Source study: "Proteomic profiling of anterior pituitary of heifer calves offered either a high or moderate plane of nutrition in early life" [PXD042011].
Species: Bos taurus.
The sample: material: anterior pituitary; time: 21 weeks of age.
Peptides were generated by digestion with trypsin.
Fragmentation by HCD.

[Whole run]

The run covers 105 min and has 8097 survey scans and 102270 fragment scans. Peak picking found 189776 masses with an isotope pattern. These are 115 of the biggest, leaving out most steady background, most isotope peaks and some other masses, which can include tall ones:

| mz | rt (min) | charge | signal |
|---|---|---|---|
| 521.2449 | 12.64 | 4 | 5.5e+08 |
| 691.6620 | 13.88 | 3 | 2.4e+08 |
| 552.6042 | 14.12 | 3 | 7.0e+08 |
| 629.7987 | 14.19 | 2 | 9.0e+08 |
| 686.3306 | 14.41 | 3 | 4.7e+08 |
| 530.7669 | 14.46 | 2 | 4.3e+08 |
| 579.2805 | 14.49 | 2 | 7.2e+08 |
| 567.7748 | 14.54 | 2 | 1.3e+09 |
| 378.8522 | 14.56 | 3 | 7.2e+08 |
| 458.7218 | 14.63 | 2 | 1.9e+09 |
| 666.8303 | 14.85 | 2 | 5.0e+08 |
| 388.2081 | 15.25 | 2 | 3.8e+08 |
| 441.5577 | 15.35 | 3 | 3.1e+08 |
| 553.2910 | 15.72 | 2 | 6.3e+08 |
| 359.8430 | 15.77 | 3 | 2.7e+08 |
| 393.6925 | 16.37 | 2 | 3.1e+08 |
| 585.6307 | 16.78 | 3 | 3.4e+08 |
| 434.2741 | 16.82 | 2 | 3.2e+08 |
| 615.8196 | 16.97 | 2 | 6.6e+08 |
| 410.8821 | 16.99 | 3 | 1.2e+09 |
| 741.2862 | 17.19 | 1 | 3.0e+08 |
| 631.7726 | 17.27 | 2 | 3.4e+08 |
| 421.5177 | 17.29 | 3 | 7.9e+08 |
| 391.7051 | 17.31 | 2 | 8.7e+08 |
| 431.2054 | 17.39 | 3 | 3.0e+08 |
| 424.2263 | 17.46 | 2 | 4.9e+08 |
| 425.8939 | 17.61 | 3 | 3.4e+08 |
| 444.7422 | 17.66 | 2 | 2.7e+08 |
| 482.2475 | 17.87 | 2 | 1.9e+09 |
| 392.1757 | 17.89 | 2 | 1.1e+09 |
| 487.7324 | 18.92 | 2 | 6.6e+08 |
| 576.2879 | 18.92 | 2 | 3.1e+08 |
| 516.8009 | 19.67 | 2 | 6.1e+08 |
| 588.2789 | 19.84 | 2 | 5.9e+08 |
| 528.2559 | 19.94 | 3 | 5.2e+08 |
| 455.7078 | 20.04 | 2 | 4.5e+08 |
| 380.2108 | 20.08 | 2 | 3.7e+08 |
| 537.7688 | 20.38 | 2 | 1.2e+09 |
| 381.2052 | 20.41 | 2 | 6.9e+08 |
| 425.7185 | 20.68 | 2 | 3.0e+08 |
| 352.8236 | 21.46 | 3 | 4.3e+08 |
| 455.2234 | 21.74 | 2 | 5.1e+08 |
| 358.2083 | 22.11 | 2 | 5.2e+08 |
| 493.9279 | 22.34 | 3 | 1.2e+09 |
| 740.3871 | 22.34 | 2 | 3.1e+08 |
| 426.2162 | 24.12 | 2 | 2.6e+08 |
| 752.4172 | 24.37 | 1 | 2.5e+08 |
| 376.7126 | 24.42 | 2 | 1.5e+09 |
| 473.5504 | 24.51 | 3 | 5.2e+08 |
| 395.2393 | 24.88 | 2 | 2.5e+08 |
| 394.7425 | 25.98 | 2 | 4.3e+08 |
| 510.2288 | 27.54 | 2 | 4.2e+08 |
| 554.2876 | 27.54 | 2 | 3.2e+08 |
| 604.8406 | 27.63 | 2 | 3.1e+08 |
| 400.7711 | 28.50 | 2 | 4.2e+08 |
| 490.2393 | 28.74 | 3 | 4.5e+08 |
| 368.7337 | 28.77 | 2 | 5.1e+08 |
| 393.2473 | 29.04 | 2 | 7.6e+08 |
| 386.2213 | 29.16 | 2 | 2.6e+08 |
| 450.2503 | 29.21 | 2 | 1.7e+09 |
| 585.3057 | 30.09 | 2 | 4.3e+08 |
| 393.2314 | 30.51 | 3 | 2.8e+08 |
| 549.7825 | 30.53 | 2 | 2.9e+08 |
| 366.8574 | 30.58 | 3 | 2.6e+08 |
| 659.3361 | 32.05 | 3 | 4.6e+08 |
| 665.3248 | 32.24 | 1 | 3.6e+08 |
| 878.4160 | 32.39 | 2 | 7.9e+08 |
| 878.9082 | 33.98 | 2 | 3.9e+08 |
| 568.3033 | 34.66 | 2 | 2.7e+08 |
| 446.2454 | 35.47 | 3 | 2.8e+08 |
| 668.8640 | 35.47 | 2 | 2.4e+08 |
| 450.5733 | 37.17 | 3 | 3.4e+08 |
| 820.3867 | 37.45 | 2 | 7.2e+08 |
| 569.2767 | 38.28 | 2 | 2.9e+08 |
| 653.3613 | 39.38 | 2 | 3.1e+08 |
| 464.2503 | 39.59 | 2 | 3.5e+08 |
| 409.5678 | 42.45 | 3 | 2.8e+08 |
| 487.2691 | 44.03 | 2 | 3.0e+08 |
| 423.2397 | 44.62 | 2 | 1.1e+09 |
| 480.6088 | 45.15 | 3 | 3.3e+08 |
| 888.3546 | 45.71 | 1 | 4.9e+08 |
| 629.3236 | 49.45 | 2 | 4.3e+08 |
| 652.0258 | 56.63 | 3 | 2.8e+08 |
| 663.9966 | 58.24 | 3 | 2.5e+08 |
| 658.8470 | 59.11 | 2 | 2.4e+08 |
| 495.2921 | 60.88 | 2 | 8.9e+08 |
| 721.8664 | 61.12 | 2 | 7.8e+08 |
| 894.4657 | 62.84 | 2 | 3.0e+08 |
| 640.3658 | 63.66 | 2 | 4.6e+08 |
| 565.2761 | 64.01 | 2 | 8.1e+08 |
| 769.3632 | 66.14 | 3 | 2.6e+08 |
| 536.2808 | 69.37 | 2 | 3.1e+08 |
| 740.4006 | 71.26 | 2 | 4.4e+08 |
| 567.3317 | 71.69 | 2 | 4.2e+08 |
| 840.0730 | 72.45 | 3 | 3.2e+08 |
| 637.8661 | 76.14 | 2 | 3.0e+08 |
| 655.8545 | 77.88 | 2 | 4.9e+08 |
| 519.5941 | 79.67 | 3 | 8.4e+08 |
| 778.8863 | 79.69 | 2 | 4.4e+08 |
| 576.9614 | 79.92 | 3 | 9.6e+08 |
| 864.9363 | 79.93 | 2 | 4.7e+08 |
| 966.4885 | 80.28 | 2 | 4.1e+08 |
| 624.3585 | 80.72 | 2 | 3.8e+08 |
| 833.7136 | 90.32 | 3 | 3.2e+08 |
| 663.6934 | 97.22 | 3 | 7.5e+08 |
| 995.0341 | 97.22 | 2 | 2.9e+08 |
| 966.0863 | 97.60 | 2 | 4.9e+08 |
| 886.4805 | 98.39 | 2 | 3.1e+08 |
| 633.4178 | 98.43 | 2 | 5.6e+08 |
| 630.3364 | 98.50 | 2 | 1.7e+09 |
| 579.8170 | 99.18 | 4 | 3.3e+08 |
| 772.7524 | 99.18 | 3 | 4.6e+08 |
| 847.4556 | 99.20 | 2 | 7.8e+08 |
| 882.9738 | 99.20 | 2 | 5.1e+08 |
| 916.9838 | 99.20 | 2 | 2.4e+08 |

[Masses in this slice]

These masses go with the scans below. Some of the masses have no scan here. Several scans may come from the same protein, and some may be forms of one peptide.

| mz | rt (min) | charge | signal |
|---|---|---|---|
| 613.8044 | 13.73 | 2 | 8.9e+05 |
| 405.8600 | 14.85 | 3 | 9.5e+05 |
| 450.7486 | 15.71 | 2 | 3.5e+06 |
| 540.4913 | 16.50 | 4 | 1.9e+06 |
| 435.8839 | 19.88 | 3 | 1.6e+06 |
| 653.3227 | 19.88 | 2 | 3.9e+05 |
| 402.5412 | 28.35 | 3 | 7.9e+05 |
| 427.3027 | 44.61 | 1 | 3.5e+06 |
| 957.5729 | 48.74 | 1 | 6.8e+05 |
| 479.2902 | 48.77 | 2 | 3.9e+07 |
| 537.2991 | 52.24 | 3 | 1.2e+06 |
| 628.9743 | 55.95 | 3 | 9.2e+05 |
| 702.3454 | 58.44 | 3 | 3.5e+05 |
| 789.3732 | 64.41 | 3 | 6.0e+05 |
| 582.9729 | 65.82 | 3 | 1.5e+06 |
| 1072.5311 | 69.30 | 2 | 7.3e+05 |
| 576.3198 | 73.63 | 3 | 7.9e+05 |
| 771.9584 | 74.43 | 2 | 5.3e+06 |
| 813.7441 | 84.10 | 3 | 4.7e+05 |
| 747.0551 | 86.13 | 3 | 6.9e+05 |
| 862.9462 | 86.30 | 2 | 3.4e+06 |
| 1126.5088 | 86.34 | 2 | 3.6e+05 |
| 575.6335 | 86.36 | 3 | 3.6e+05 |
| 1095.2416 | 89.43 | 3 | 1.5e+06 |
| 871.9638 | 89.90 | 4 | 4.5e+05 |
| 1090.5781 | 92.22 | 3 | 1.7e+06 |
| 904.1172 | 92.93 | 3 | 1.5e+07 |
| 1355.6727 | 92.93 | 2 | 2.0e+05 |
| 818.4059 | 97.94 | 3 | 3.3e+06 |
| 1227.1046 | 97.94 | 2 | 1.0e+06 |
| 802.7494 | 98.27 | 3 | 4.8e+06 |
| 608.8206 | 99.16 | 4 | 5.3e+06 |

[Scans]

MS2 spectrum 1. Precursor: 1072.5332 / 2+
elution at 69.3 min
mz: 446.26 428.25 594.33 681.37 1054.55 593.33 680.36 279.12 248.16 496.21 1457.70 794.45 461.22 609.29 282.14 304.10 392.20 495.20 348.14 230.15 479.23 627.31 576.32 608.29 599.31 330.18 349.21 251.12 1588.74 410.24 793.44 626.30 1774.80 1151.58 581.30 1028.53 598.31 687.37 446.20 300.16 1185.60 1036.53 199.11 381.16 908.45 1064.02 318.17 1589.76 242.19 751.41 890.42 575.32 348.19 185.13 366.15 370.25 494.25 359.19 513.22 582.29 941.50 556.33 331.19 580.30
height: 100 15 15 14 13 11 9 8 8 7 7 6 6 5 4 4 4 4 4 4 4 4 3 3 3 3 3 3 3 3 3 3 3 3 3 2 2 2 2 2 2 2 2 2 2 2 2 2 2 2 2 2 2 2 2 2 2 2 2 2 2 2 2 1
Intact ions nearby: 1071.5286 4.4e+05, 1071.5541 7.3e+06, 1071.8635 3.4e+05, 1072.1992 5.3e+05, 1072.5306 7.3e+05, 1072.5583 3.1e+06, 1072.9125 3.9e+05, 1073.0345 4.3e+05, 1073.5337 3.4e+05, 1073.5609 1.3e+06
Peak assignments:
- 680.36: y5
- 751.41: y6 +A
- 1185.60: y10
- 1457.70: y14
- 1588.74: y15 +M
- 1774.80: y16 +W
- 242.19: b2 +KL
- 370.25: b3 +Q
- 556.33: b4 +W
- 687.37: b5 +M
- 1064.02: p-NH3 2+
Peptide call: KLQWMGGGTFTGEALQYTR, 90%

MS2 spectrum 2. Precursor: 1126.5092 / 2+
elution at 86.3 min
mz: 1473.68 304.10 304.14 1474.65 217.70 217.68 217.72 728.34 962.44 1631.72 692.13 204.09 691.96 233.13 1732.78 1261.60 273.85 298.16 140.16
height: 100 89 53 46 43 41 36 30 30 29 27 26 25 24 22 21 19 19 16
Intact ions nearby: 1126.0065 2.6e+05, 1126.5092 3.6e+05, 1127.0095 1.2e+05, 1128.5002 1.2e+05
Peak assignments:
- 728.34: y6
- 962.44: y8 +YA
- 1261.60: y10 +WL
- 1473.68: y12 +PD
- 1631.72: y14 +GT
- 1732.78: y15 +T
Peptide call: GSNPYTGTPDWLYAGGYFER selected as M+1, 90%

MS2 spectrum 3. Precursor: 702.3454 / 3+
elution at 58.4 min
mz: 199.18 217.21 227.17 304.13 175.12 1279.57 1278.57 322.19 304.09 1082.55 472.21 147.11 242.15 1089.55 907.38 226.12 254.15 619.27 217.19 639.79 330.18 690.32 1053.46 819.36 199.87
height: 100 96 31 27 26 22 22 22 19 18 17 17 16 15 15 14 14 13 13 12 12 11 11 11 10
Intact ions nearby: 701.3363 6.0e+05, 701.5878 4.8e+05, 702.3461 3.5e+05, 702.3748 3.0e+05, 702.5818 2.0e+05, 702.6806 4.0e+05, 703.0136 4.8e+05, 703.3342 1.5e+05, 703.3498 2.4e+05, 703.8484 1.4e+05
Peak assignments:
- 175.12: y1 +R
- 472.21: y3 +HC(cam)
- 619.27: y4 +F
- 690.32: y5 +A
- 819.36: y6 +E
- 1053.46: y8 +FS
- 1278.57: y10 +PQ
- 639.79: y10 2+
- 227.17: b2 +II
- 199.18: a2
- 226.12: internal-PQ
- 242.15: internal-LQ
- 1279.57: y10 isotope
Peptide call: IIGTLQNSPQFSEAFHC(cam)R, 90%

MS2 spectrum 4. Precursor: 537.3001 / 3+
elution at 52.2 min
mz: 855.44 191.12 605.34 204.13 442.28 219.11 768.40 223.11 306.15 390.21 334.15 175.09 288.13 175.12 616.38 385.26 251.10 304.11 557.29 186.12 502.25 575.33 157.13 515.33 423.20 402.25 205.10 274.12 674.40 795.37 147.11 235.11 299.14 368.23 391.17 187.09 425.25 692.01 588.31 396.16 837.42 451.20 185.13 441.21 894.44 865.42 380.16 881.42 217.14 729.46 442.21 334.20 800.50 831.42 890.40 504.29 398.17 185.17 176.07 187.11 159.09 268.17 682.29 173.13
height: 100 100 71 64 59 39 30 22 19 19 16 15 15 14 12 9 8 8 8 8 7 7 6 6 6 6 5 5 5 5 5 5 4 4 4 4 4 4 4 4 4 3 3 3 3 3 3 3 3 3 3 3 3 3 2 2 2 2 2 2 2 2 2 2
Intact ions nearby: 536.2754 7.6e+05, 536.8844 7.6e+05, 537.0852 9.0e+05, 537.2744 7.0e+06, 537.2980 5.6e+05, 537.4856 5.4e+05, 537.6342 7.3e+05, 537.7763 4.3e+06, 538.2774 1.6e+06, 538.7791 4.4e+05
Peak assignments:
- 175.12: y1 +R
- 402.25: y3 +VQ
- 515.33: y4 +L
- 616.38: y5 +T
- 729.46: y6 +L
- 800.50: y7 +A
- 268.17: b3 +GPL
- 881.42: b8
- 441.21: b8 2+
Peptide call: GPLREPC(cam)ALTLVQR, 90%

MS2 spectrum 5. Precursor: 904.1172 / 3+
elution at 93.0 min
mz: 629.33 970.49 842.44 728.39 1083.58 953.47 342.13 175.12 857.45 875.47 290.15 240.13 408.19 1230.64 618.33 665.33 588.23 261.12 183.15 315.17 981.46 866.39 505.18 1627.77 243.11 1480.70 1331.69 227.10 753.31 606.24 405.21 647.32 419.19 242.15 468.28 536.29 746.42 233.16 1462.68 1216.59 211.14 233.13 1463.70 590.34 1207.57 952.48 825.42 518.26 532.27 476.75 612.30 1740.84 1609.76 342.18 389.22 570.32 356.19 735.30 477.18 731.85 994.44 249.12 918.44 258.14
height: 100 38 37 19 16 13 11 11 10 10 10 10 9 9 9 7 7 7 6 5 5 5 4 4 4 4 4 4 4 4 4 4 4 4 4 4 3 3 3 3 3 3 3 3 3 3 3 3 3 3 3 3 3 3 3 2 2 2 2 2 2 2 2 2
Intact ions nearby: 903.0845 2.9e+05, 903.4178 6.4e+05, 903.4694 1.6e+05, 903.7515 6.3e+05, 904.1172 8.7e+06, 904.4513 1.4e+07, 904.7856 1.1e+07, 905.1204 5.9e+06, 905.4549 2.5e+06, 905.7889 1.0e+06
Peak assignments:
- 175.12: y1 +R
- 290.15: y2 +D
- 419.19: y3 +E
- 532.27: y4 +L
- 629.33: y5 +P
- 315.17: y5 2+
- 728.39: y6 +V
- 842.44: y7 +N
- 970.49: y8 +Q
- 1083.58: y9 +I
- 1230.64: y10 +F
- 1331.69: y11 +T
- 918.44: y15 2+
- 258.14: b2 +EK
- 518.26: b4 +PY
- 665.33: b5 +F
- 875.47: b7 +PI
- 1216.59: b10 +PED
- 1480.70: b12 +YT
- 1627.77: b13 +F
- 1740.84: b14 +I
- 612.30: y5-NH3
- 825.42: y7-NH3
- 952.48: y8-H2O
- 953.47: y8-NH3
- 476.75: y8-H2O 2+
- 240.13: b2-H2O
- 647.32: b5-H2O
- 857.45: b7-H2O
- 1462.68: b12-H2O
- 731.85: b12-H2O 2+
- 183.15: internal-PI-CO
- 211.14: internal-PI
- 227.10: internal-PE
- 233.13: internal-PY-CO
- 242.15: internal-IQ
- 243.11: internal-QN
- 249.12: internal-TF
- 261.12: internal-PY
- 342.13: internal-PED
- 342.18: internal-QNV
- 356.19: internal-IQN
- 389.22: internal-KPY
- 408.19: internal-PYF
- 536.29: internal-KPYF
- 606.24: internal-PEDYT
- 618.33: internal-PYFPI
- 753.31: internal-PEDYTF
Peptide call: EKPYFPIPEDYTFIQNVPLEDR, 99%

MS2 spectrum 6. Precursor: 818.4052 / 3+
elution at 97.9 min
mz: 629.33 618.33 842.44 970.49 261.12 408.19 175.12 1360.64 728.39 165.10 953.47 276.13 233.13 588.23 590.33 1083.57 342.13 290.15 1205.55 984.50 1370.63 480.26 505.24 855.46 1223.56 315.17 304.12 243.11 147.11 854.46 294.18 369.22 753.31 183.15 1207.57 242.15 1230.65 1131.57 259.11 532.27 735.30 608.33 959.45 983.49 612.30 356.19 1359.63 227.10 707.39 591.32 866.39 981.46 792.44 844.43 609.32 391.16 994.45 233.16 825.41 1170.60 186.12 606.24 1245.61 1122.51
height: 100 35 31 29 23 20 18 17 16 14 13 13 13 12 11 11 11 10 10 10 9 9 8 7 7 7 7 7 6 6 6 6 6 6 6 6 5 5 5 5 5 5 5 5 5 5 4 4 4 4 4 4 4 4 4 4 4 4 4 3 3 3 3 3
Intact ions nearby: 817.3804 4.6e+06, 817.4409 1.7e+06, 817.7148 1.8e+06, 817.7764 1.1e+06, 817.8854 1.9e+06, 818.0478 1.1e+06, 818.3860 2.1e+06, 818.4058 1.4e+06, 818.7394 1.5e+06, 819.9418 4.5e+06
Against scan 5, the neutral mass is about 257.14 Da lighter. The peaks in common include that scan's y4, y5, y5 2+, y6, y7, y8, y9 and y10. Moved by the same mass: that scan's b4 to 261.12 (b2 here), b5 to 408.19 (b3 here), b7 to 618.33 (b5 here), b10 to 959.45 (b8 here), b12 to 1223.56 (b10 here).
Peak assignments:
- 175.12: y1 +R
- 290.15: y2 +D
- 532.27: y4 +LE
- 629.33: y5 +P
- 315.17: y5 2+
- 728.39: y6 +V
- 842.44: y7 +N
- 970.49: y8 +Q
- 1083.57: y9 +I
- 1230.65: y10 +F
- 261.12: b2 +PY
- 408.19: b3 +F
- 505.24: b4 +P
- 618.33: b5 +I
- 844.43: b7 +PE
- 959.45: b8 +D
- 1122.51: b9 +Y
- 1223.56: b10 +T
- 1370.63: b11 +F
- 612.30: y5-NH3
- 825.41: y7-NH3
- 953.47: y8-NH3
- 1205.55: b10-H2O
- 233.13: a2
- 590.33: a5
- 227.10: internal-PE
- 242.15: internal-IQ
- 243.11: internal-QN
- 342.13: internal-PED
- 356.19: internal-IQN
- 606.24: internal-PEDYT
- 753.31: internal-PEDYTF
Peptide call: PYFPIPEDYTFIQNVPLEDR, 99%

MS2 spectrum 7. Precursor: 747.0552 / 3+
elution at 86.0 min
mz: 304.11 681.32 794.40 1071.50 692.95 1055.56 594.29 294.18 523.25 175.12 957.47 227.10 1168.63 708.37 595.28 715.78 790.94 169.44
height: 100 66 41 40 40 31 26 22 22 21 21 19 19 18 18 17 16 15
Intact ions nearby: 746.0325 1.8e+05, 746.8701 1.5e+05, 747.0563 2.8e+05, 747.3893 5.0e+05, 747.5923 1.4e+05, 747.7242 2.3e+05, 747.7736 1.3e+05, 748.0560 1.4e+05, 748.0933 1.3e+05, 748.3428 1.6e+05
Peak assignments:
- 294.18: y2 +FK
- 523.25: y5 +GGD
- 594.29: y6 +A
- 681.32: y7 +S
- 794.40: y8 +L
- 957.47: y9 +Y
- 1071.50: y10 +N
- 1055.56: b9
- 1168.63: b10 +I
Peptide call: FPNRLNLEAINYLSAGGDFK, 90%

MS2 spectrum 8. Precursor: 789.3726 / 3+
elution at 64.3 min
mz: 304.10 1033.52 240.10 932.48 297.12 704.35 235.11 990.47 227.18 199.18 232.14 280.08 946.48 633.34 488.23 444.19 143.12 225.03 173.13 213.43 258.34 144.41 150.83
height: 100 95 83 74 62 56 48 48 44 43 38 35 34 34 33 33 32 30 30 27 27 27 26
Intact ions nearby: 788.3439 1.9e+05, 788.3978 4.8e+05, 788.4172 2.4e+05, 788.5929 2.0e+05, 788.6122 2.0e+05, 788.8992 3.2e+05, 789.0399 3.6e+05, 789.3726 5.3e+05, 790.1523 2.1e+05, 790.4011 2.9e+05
Peak assignments: nothing assigned
Peptide call: unidentified

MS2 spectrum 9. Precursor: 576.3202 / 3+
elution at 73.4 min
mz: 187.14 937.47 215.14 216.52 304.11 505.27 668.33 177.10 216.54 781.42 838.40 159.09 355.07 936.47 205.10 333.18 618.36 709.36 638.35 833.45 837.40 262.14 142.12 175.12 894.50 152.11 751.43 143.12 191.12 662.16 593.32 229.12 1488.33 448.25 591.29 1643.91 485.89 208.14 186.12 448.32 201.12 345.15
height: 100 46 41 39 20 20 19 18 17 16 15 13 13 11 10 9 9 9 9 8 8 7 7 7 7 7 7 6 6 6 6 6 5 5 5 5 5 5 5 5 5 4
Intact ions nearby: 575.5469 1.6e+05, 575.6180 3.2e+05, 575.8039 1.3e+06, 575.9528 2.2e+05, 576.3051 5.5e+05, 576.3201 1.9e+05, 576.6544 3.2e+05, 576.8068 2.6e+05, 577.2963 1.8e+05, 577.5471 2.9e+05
Peak assignments:
- 175.12: y1 +R
- 448.25: y4 +SSV
- 505.27: y5 +G
- 618.36: y6 +I
- 833.45: y8 +SQ
- 668.33: b6
- 781.42: b7 +L
- 894.50: b8 +L
Peptide call: REAPVDLLSQIGSSVR, 90%

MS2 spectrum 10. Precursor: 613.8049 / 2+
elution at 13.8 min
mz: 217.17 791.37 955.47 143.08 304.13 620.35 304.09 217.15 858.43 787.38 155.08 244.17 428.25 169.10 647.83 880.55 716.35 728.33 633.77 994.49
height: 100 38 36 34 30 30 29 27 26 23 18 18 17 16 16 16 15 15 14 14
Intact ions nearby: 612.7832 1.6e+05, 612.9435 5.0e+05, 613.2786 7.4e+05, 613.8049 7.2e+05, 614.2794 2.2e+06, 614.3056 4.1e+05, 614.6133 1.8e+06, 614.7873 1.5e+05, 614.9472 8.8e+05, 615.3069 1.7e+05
Peak assignments:
- 244.17: y2 +PK
- 716.35: y7
- 787.38: y8 +A
- 858.43: y9 +A
- 955.47: y10 +P
- 143.08: b2 +AA
Peptide call: AAEPAADTGAQPK, 99%

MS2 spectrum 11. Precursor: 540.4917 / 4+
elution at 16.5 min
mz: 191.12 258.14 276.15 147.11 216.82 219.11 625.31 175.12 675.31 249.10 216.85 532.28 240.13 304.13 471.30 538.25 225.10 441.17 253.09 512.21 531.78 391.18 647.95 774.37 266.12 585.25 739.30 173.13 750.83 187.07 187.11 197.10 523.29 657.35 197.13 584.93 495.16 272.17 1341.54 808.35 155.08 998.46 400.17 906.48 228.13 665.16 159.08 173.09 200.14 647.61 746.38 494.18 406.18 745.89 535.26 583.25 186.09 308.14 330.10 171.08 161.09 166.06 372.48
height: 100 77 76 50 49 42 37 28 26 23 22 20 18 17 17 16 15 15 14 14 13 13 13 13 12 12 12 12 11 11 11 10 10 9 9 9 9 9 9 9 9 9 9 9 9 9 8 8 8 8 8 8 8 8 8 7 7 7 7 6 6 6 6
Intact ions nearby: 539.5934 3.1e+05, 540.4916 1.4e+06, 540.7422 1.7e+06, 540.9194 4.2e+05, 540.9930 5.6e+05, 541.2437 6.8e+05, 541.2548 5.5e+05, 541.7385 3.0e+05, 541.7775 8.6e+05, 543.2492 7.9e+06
Peak assignments:
- 147.11: y1 +K
- 276.15: y2 +E
- 391.18: y3 +D
- 538.25: y4 +F
- 675.31: y5 +H
- 774.37: y6 +V
- 998.46: y8 +SH
- 750.83: y13 2+
- 808.35: y14 2+ +D
- 584.93: y15 3+ +H
- 647.61: y17 3+ +TS
- 219.11: b2 +FA
- 258.14: y2-H2O
- 191.12: a2
- 155.08: internal-AT-H2O
- 159.08: internal-DA-CO
- 173.09: internal-AT
- 187.07: internal-DA
- 225.10: internal-SH
- 253.09: internal-HD
- 441.17: internal-TSHD
- 647.95: y17 3+ isotope
Peptide call: FATSHDAESSQSHVHFDEK, 99%

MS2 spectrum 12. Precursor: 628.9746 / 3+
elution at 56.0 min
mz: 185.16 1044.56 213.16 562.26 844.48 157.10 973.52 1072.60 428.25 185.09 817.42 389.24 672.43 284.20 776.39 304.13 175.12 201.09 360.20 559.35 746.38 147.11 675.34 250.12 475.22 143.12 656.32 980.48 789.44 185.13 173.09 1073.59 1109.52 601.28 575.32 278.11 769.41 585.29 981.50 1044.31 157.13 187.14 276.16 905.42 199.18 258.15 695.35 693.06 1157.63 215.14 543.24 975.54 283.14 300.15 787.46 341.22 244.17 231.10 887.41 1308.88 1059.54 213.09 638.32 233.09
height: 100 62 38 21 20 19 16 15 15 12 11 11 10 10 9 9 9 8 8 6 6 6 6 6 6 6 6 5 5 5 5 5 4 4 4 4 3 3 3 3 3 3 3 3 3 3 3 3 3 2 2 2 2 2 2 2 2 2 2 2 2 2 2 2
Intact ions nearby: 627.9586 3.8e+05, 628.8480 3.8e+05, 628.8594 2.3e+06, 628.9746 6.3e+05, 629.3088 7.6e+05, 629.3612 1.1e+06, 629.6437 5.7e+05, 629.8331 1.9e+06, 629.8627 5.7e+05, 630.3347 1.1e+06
Peak assignments:
- 175.12: y1 +R
- 360.20: y3 +AN
- 475.22: y4 +D
- 562.26: y5 +S
- 675.34: y6 +L
- 776.39: y7 +T
- 905.42: y8 +E
- 746.38: b6
- 817.42: b7 +A
- 980.48: b8 +Y
- 1109.52: b9 +E
- 887.41: y8-H2O
Peptide call: FREIAEAYETLSDANR, 99%
Probably mixed in: VIAEGDLGIIEK (2+), giving y1 147.11, b2 213.16, y2 276.16, b3 284.20, y3 389.24, y5 559.35, y6 672.43, y7 787.46, y8 844.48, y9 973.52, y10 1044.56

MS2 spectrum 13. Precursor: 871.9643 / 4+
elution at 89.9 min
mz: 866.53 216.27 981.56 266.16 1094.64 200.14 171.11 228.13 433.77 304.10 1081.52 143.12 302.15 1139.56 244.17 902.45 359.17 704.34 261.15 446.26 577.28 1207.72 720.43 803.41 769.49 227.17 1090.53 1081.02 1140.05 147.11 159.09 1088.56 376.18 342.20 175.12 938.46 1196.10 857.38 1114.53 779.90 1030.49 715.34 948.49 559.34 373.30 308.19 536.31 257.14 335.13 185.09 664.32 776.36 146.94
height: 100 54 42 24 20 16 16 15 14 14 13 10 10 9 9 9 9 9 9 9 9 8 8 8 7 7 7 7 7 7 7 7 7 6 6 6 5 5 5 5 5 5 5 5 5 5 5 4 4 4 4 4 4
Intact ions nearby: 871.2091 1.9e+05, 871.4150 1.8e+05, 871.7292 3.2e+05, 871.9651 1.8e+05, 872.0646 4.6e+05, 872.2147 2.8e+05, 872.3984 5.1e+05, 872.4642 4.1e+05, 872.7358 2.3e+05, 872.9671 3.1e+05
Peak assignments:
- 147.11: y1 +K
- 446.26: y4 +ALD
- 559.34: y5 +I
- 769.49: y7 +PL
- 866.53: y8 +P
- 433.77: y8 2+
- 981.56: y9 +D
- 1094.64: y10 +L
- 1207.72: y11 +L
- 266.16: b2 +HK
- 779.90: b13 2+
- 938.46: b16 2+ +TES
- 664.32: b17 3+ +D
- 1139.56: b20 2+ +STV
- 1196.10: b21 2+ +L
- 1030.49: b18-H2O 2+
- 1081.02: b19-H2O 2+
- 1081.52: b19-NH3 2+
- 143.12: internal-GL-CO
- 171.11: internal-GL
- 227.17: internal-LL
- 308.19: internal-PPL
- 342.20: internal-LLD
- 159.09: immonium W
Peptide call: HKPWLEPTYHGLVTESDSTVLLDPPLIALDK, 90%

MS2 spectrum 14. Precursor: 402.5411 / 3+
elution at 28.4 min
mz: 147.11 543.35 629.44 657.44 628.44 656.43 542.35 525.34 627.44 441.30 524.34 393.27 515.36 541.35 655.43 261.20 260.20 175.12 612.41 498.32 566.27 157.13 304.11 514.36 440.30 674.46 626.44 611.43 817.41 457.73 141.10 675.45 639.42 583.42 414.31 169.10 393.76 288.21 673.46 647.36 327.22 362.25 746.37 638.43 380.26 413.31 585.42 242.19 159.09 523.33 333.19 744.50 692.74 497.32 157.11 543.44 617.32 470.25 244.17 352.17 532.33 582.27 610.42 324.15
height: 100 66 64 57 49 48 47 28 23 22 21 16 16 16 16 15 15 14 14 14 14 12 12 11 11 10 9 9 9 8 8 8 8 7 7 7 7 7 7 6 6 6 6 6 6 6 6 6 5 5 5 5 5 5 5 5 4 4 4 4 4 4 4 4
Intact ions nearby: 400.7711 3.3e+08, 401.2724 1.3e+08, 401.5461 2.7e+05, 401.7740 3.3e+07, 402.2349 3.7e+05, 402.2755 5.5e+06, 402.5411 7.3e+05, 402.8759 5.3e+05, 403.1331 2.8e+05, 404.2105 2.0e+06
Peak assignments:
- 147.11: y1 +K
- 333.19: y2 +W
- 470.25: y3 +H
- 617.32: y4 +F
- 746.37: y5 +E
- 817.41: y6 +A
- 457.73: y7 2+ +P
- 159.09: immonium W
Peptide call: YKPAEFHWK, 90%

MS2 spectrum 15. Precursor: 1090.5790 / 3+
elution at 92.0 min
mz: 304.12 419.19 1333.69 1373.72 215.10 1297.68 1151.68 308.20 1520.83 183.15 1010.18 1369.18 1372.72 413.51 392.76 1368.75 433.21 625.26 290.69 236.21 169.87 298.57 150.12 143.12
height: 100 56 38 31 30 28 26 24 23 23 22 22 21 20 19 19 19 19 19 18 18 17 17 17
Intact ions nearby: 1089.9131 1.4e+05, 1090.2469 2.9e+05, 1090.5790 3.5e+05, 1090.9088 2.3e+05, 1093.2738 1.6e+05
Peak assignments:
- 1151.68: y11
- 1297.68: y25 2+
- 1368.75: y27 2+ +AA
- 215.10: b2 +DV
- 419.19: b4 +FG
Peptide call: DVFGLAAGSDQLNVISC(cam)QGLAPQGRPGISLVK selected as M+2, 60%

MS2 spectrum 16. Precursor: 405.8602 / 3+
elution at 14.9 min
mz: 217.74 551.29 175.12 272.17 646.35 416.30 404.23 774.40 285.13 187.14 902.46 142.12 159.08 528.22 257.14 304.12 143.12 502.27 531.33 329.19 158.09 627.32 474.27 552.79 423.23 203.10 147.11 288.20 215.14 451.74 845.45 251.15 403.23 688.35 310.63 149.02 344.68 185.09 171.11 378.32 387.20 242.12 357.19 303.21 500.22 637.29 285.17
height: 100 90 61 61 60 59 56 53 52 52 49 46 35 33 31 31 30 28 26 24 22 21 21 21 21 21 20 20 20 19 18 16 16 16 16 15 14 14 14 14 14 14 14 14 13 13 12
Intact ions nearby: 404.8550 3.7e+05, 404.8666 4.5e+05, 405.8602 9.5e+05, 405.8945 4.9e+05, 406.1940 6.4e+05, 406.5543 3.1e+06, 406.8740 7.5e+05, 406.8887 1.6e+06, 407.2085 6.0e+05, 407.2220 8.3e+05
Peak assignments:
- 175.12: y1 +R
- 404.23: y3 +QT
- 551.29: y4 +F
- 688.35: y5 +H
- 344.68: y5 2+
- 285.13: b2 +HF
- 528.22: b4 +EN
- 158.09: y1-NH3
- 387.20: y3-NH3
- 257.14: a2
Peptide call: HFENHFQTR, 99%

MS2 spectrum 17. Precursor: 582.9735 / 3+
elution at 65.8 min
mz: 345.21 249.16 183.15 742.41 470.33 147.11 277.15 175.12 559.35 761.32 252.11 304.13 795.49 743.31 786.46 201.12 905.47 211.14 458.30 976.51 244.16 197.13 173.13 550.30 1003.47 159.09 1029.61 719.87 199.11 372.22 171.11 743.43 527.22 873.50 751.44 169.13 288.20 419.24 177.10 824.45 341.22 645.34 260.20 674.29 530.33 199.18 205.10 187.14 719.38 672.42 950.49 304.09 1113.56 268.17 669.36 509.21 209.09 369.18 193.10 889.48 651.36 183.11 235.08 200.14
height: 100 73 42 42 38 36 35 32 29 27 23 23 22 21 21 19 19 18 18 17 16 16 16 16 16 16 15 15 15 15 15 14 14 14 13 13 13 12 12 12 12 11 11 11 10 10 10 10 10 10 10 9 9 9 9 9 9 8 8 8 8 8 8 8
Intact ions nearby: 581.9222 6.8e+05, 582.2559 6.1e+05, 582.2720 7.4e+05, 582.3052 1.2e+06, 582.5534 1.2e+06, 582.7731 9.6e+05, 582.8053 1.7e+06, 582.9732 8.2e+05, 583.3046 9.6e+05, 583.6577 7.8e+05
Peak assignments:
- 147.11: y1 +K
- 345.21: y3 +PT
- 458.30: y4 +L
- 559.35: y5 +T
- 672.42: y6 +L
- 786.46: y7 +N
- 873.50: y8 +S
- 252.11: b2 +NH
- 527.22: b5 +STS
- 674.29: b6 +F
- 761.32: b7 +S
- 235.08: b2-NH3
- 509.21: b5-H2O
- 743.31: b7-H2O
Peptide call: NHSTSFSLSNLTLPTK, 99%
Probably mixed in: VPLGPGLHAYPDELIR (3+), giving y1 175.12, b2 197.13, y2 288.20, y4 530.33, y6 742.41, y7 905.47, y8 976.51

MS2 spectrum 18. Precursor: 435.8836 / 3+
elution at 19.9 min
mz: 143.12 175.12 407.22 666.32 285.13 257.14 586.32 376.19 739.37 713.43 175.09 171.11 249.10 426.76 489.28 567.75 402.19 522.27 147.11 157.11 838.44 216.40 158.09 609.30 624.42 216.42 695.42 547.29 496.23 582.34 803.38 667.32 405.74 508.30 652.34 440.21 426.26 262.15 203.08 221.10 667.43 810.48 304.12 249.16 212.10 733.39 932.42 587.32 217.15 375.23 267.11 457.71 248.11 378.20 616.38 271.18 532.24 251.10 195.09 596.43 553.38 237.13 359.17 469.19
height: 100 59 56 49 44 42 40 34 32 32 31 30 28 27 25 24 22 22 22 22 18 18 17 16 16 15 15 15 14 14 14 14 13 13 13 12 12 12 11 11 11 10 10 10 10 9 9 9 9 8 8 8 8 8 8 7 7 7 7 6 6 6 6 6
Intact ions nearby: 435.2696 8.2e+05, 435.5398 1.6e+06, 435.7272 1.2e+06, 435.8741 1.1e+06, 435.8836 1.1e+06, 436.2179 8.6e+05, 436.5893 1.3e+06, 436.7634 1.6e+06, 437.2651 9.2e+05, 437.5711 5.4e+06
Peak assignments:
- 175.12: y1 +R
- 376.19: y3 +NS
- 489.28: y4 +L
- 652.34: y5 +Y
- 739.37: y6 +S
- 838.44: y7 +V
- 203.08: b2 +AM
- 157.11: y1-H2O
- 158.09: y1-NH3
- 359.17: y3-NH3
- 175.09: a2
- 496.23: internal-MQHV
Peptide call: AMQHVSYLNSR, 99%
Probably mixed in: GLAMEHGSPYSR (3+), giving b2 171.11, y4 522.27, y6 666.32, y7 803.38, y8 932.42

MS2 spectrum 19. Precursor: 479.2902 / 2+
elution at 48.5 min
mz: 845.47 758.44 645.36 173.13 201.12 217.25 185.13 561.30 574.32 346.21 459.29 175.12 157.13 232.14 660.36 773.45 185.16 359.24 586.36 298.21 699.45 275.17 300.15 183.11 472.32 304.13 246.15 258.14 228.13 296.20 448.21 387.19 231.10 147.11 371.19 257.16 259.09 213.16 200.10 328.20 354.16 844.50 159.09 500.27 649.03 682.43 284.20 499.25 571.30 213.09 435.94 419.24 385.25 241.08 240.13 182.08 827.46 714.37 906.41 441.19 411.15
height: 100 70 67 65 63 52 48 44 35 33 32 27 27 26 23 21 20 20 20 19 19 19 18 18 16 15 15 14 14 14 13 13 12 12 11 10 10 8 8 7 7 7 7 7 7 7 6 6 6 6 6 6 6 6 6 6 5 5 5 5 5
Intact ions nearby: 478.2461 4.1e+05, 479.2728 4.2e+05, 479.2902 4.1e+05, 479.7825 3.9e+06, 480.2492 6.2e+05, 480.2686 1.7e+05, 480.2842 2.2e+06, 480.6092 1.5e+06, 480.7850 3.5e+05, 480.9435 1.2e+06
Peak assignments:
- 175.12: y1 +R
- 232.14: y2 +G
- 448.21: y4 +TD
- 561.30: y5 +I
- 660.36: y6 +V
- 773.45: y7 +L
- 844.50: y8 +A
- 185.13: b2 +IA
- 298.21: b3 +L
- 827.46: y8-NH3
- 157.13: a2
- 284.20: internal-ALV
- 387.19: internal-ITDG
Peptide call: IALVITDGR, 99%
Probably mixed in: ISLADIAQK (2+), giving y1 147.11, b2 201.12, y2 275.17, y3 346.21, b4 385.25, y4 459.29, b5 500.27, y5 574.32, y6 645.36, y7 758.44, y8 845.47

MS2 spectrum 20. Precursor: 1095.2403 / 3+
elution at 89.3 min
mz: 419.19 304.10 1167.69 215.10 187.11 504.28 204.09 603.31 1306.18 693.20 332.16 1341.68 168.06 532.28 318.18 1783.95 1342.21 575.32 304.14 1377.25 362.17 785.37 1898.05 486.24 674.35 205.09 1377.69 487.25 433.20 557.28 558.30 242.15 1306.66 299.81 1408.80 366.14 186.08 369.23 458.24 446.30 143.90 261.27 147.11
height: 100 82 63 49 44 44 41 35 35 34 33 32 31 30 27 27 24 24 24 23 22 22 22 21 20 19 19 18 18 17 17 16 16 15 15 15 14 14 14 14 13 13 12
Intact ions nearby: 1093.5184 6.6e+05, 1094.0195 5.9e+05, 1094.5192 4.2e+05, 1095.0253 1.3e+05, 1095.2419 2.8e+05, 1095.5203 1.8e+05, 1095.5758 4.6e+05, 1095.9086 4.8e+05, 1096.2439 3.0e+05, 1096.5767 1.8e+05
Peak assignments:
- 147.11: y1 +K
- 446.30: y4 +SLV
- 1167.69: y11
- 1783.95: y17
- 215.10: b2 +DV
- 362.17: b3 +F
- 419.19: b4 +G
- 532.28: b5 +L
- 603.31: b6 +A
- 674.35: b7 +A
- 187.11: a2
- 575.32: a6
- 242.15: internal-GLA
- 318.18: internal-FGL
Peptide call: DVFGLAAGSDQLNVISC(cam)QGLAPQGRP(ox)GISLVK, 35%

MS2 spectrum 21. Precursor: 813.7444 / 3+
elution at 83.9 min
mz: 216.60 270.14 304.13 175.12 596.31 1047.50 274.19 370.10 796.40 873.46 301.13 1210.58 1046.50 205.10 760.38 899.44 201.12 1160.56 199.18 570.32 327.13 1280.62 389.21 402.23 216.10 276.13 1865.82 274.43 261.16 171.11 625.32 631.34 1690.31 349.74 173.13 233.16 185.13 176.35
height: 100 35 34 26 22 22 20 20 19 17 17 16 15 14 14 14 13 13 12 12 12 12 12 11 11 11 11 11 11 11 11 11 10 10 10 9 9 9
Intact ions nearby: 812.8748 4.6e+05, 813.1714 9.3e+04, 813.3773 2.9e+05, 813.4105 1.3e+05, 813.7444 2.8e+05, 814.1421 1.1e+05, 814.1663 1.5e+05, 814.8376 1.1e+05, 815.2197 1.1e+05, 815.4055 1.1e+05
Peak assignments: nothing assigned
Peptide call: unidentified

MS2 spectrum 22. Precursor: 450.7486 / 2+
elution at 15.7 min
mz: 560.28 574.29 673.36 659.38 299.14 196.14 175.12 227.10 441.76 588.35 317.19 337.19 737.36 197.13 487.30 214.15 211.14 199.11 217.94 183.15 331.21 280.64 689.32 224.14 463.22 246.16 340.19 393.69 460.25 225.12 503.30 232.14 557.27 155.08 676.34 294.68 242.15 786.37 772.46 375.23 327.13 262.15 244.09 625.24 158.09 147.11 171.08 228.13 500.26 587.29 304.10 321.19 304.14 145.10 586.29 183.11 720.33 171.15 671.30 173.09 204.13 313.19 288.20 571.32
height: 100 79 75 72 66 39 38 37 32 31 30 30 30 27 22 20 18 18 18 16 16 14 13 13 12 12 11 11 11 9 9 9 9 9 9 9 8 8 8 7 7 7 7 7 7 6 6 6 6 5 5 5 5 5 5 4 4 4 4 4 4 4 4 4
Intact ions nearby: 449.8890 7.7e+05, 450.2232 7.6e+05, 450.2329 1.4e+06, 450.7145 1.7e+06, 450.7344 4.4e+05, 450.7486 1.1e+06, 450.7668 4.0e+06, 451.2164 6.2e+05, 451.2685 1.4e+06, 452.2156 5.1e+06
Peak assignments:
- 175.12: y1 +R
- 246.16: y2 +A
- 317.19: y3 +A
- 560.28: y5 +EN
- 280.64: y5 2+
- 673.36: y6 +L
- 337.19: y6 2+
- 228.13: b2 +NI
- 158.09: y1-NH3
Peptide call: NILENAAR, 55%
Probably mixed in: YYNEVGR (2+), giving y2 232.14, b2 327.13, y3 331.21, y4 460.25, y5 574.29, y6 737.36

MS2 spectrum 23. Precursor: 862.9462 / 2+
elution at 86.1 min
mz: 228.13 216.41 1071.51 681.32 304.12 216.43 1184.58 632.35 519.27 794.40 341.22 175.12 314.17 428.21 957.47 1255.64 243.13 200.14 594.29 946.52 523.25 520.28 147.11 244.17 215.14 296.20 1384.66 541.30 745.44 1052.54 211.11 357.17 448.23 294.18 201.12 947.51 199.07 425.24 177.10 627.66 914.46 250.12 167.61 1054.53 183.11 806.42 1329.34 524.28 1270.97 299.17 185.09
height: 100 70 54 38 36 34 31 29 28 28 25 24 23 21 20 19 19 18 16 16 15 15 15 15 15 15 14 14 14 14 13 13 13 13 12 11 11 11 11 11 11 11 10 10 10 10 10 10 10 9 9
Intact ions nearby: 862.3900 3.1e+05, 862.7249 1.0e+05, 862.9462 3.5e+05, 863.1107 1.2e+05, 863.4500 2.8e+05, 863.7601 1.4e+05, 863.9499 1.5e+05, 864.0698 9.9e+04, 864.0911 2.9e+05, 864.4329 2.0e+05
Against scan 7, the neutral mass is about 514.27 Da lighter. The peaks in common include scan 7's y2, y5, y6, y7, y8, y9 and y10. Shifted by that mass: that scan's b9 to 541.30 (b5 here).
Peak assignments:
- 147.11: y1 +K
- 294.18: y2 +F
- 523.25: y5 +GGD
- 594.29: y6 +A
- 681.32: y7 +S
- 794.40: y8 +L
- 957.47: y9 +Y
- 1071.51: y10 +N
- 1184.58: y11 +I
- 1255.64: y12 +A
- 1384.66: y13 +E
- 806.42: y15 2+ +NL
- 228.13: b2 +LN
- 341.22: b3 +L
- 541.30: b5 +EA
- 211.11: b2-NH3
- 524.28: b5-NH3
- 914.46: b8-NH3
- 200.14: a2
- 183.11: internal-LS-H2O
- 201.12: internal-LS
- 215.14: internal-LE-CO
- 243.13: internal-LE
- 299.17: internal-AIN
- 314.17: internal-LEA
- 357.17: internal-NLE
- 428.21: internal-NLEA
Peptide call: LNLEAINYLSAGGDFK, 99%

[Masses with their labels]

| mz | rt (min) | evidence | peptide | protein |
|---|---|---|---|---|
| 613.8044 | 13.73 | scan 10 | AAEPAADTGAQPK | ZC3H4 |
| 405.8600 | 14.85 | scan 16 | HFENHFQTR | DNAJB9 |
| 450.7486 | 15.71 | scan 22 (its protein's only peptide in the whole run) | NILENAAR (uncertain) | ORC6, if the peptide is right (rests on one peptide) |
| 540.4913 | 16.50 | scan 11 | FATSHDAESSQSHVHFDEK | ADISSP |
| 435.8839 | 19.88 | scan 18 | AMQHVSYLNSR | CLSTN1 |
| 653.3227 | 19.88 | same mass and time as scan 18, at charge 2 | AMQHVSYLNSR | CLSTN1 |
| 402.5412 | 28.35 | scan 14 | YKPAEFHWK | CLSTN1 |
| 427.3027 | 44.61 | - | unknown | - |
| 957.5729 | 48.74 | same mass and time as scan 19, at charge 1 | IALVITDGR | COL6A1 |
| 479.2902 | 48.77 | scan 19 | IALVITDGR | COL6A1 |
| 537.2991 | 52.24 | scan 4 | GPLREPC(cam)ALTLVQR | OCRL |
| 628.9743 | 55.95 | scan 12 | FREIAEAYETLSDANR | DNAJB9 |
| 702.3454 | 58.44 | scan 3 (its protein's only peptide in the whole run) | IIGTLQNSPQFSEAFHC(cam)R | MME (rests on one peptide) |
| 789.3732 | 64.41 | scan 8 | unknown | - |
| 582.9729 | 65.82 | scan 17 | NHSTSFSLSNLTLPTK | MADD |
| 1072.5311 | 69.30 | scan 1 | KLQWMGGGTFTGEALQYTR | COL6A1 |
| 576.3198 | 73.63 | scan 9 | REAPVDLLSQIGSSVR | TMEM109 |
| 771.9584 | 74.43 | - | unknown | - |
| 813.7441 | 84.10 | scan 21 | unknown | - |
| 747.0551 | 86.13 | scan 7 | FPNRLNLEAINYLSAGGDFK | LGALS1 |
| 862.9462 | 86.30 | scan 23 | LNLEAINYLSAGGDFK | LGALS1 |
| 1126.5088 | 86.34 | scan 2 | GSNPYTGTPDWLYAGGYFER selected as M+1 | OSBPL2 |
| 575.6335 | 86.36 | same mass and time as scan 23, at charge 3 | LNLEAINYLSAGGDFK | LGALS1 |
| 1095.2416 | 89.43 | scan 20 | DVFGLAAGSDQLNVISC(cam)QGLAPQGRP(ox)GISLVK (only a guess) | COL6A1, if the peptide is right |
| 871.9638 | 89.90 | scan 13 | HKPWLEPTYHGLVTESDSTVLLDPPLIALDK | CLSTN1 |
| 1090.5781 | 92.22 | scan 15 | DVFGLAAGSDQLNVISC(cam)QGLAPQGRPGISLVK selected as M+2 (uncertain) | COL6A1, if the peptide is right |
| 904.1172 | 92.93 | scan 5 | EKPYFPIPEDYTFIQNVPLEDR | HNRNPU |
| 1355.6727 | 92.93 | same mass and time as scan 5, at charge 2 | EKPYFPIPEDYTFIQNVPLEDR | HNRNPU |
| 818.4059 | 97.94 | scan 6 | PYFPIPEDYTFIQNVPLEDR | HNRNPU |
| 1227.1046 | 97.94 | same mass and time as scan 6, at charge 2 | PYFPIPEDYTFIQNVPLEDR | HNRNPU |
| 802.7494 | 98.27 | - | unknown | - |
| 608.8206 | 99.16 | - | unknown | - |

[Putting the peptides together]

- Scans 1 and 19: 2 peptides of Collagen alpha-1(VI) chain (COL6A1, E1BI98). These scans cover residues 693-711 and 723-731 of its 1027 residues. Scans 15 and 20 may belong here too.
- Scans 5 and 6: 2 peptides of Heterogeneous nuclear ribonucleoprotein U (HNRNPU, A2VDN7). These scans cover residues 463-484 of its 825 residues.
- Scans 7 and 23: 2 peptides of Galectin-1 (LGALS1, P11116). These scans cover residues 109-128 of its 135 residues.
- Scans 12 and 16: 2 peptides of DnaJ homolog subfamily B member 9 (DNAJB9, G3MZ88). These scans cover residues 67-82 and 136-144 of its 223 residues.
- Scans 13, 14 and 18: 3 peptides of Calsyntenin 1 (CLSTN1, A0A3Q1N0Y8). These scans cover residues 34-64, 431-439 and 572-582 of its 951 residues.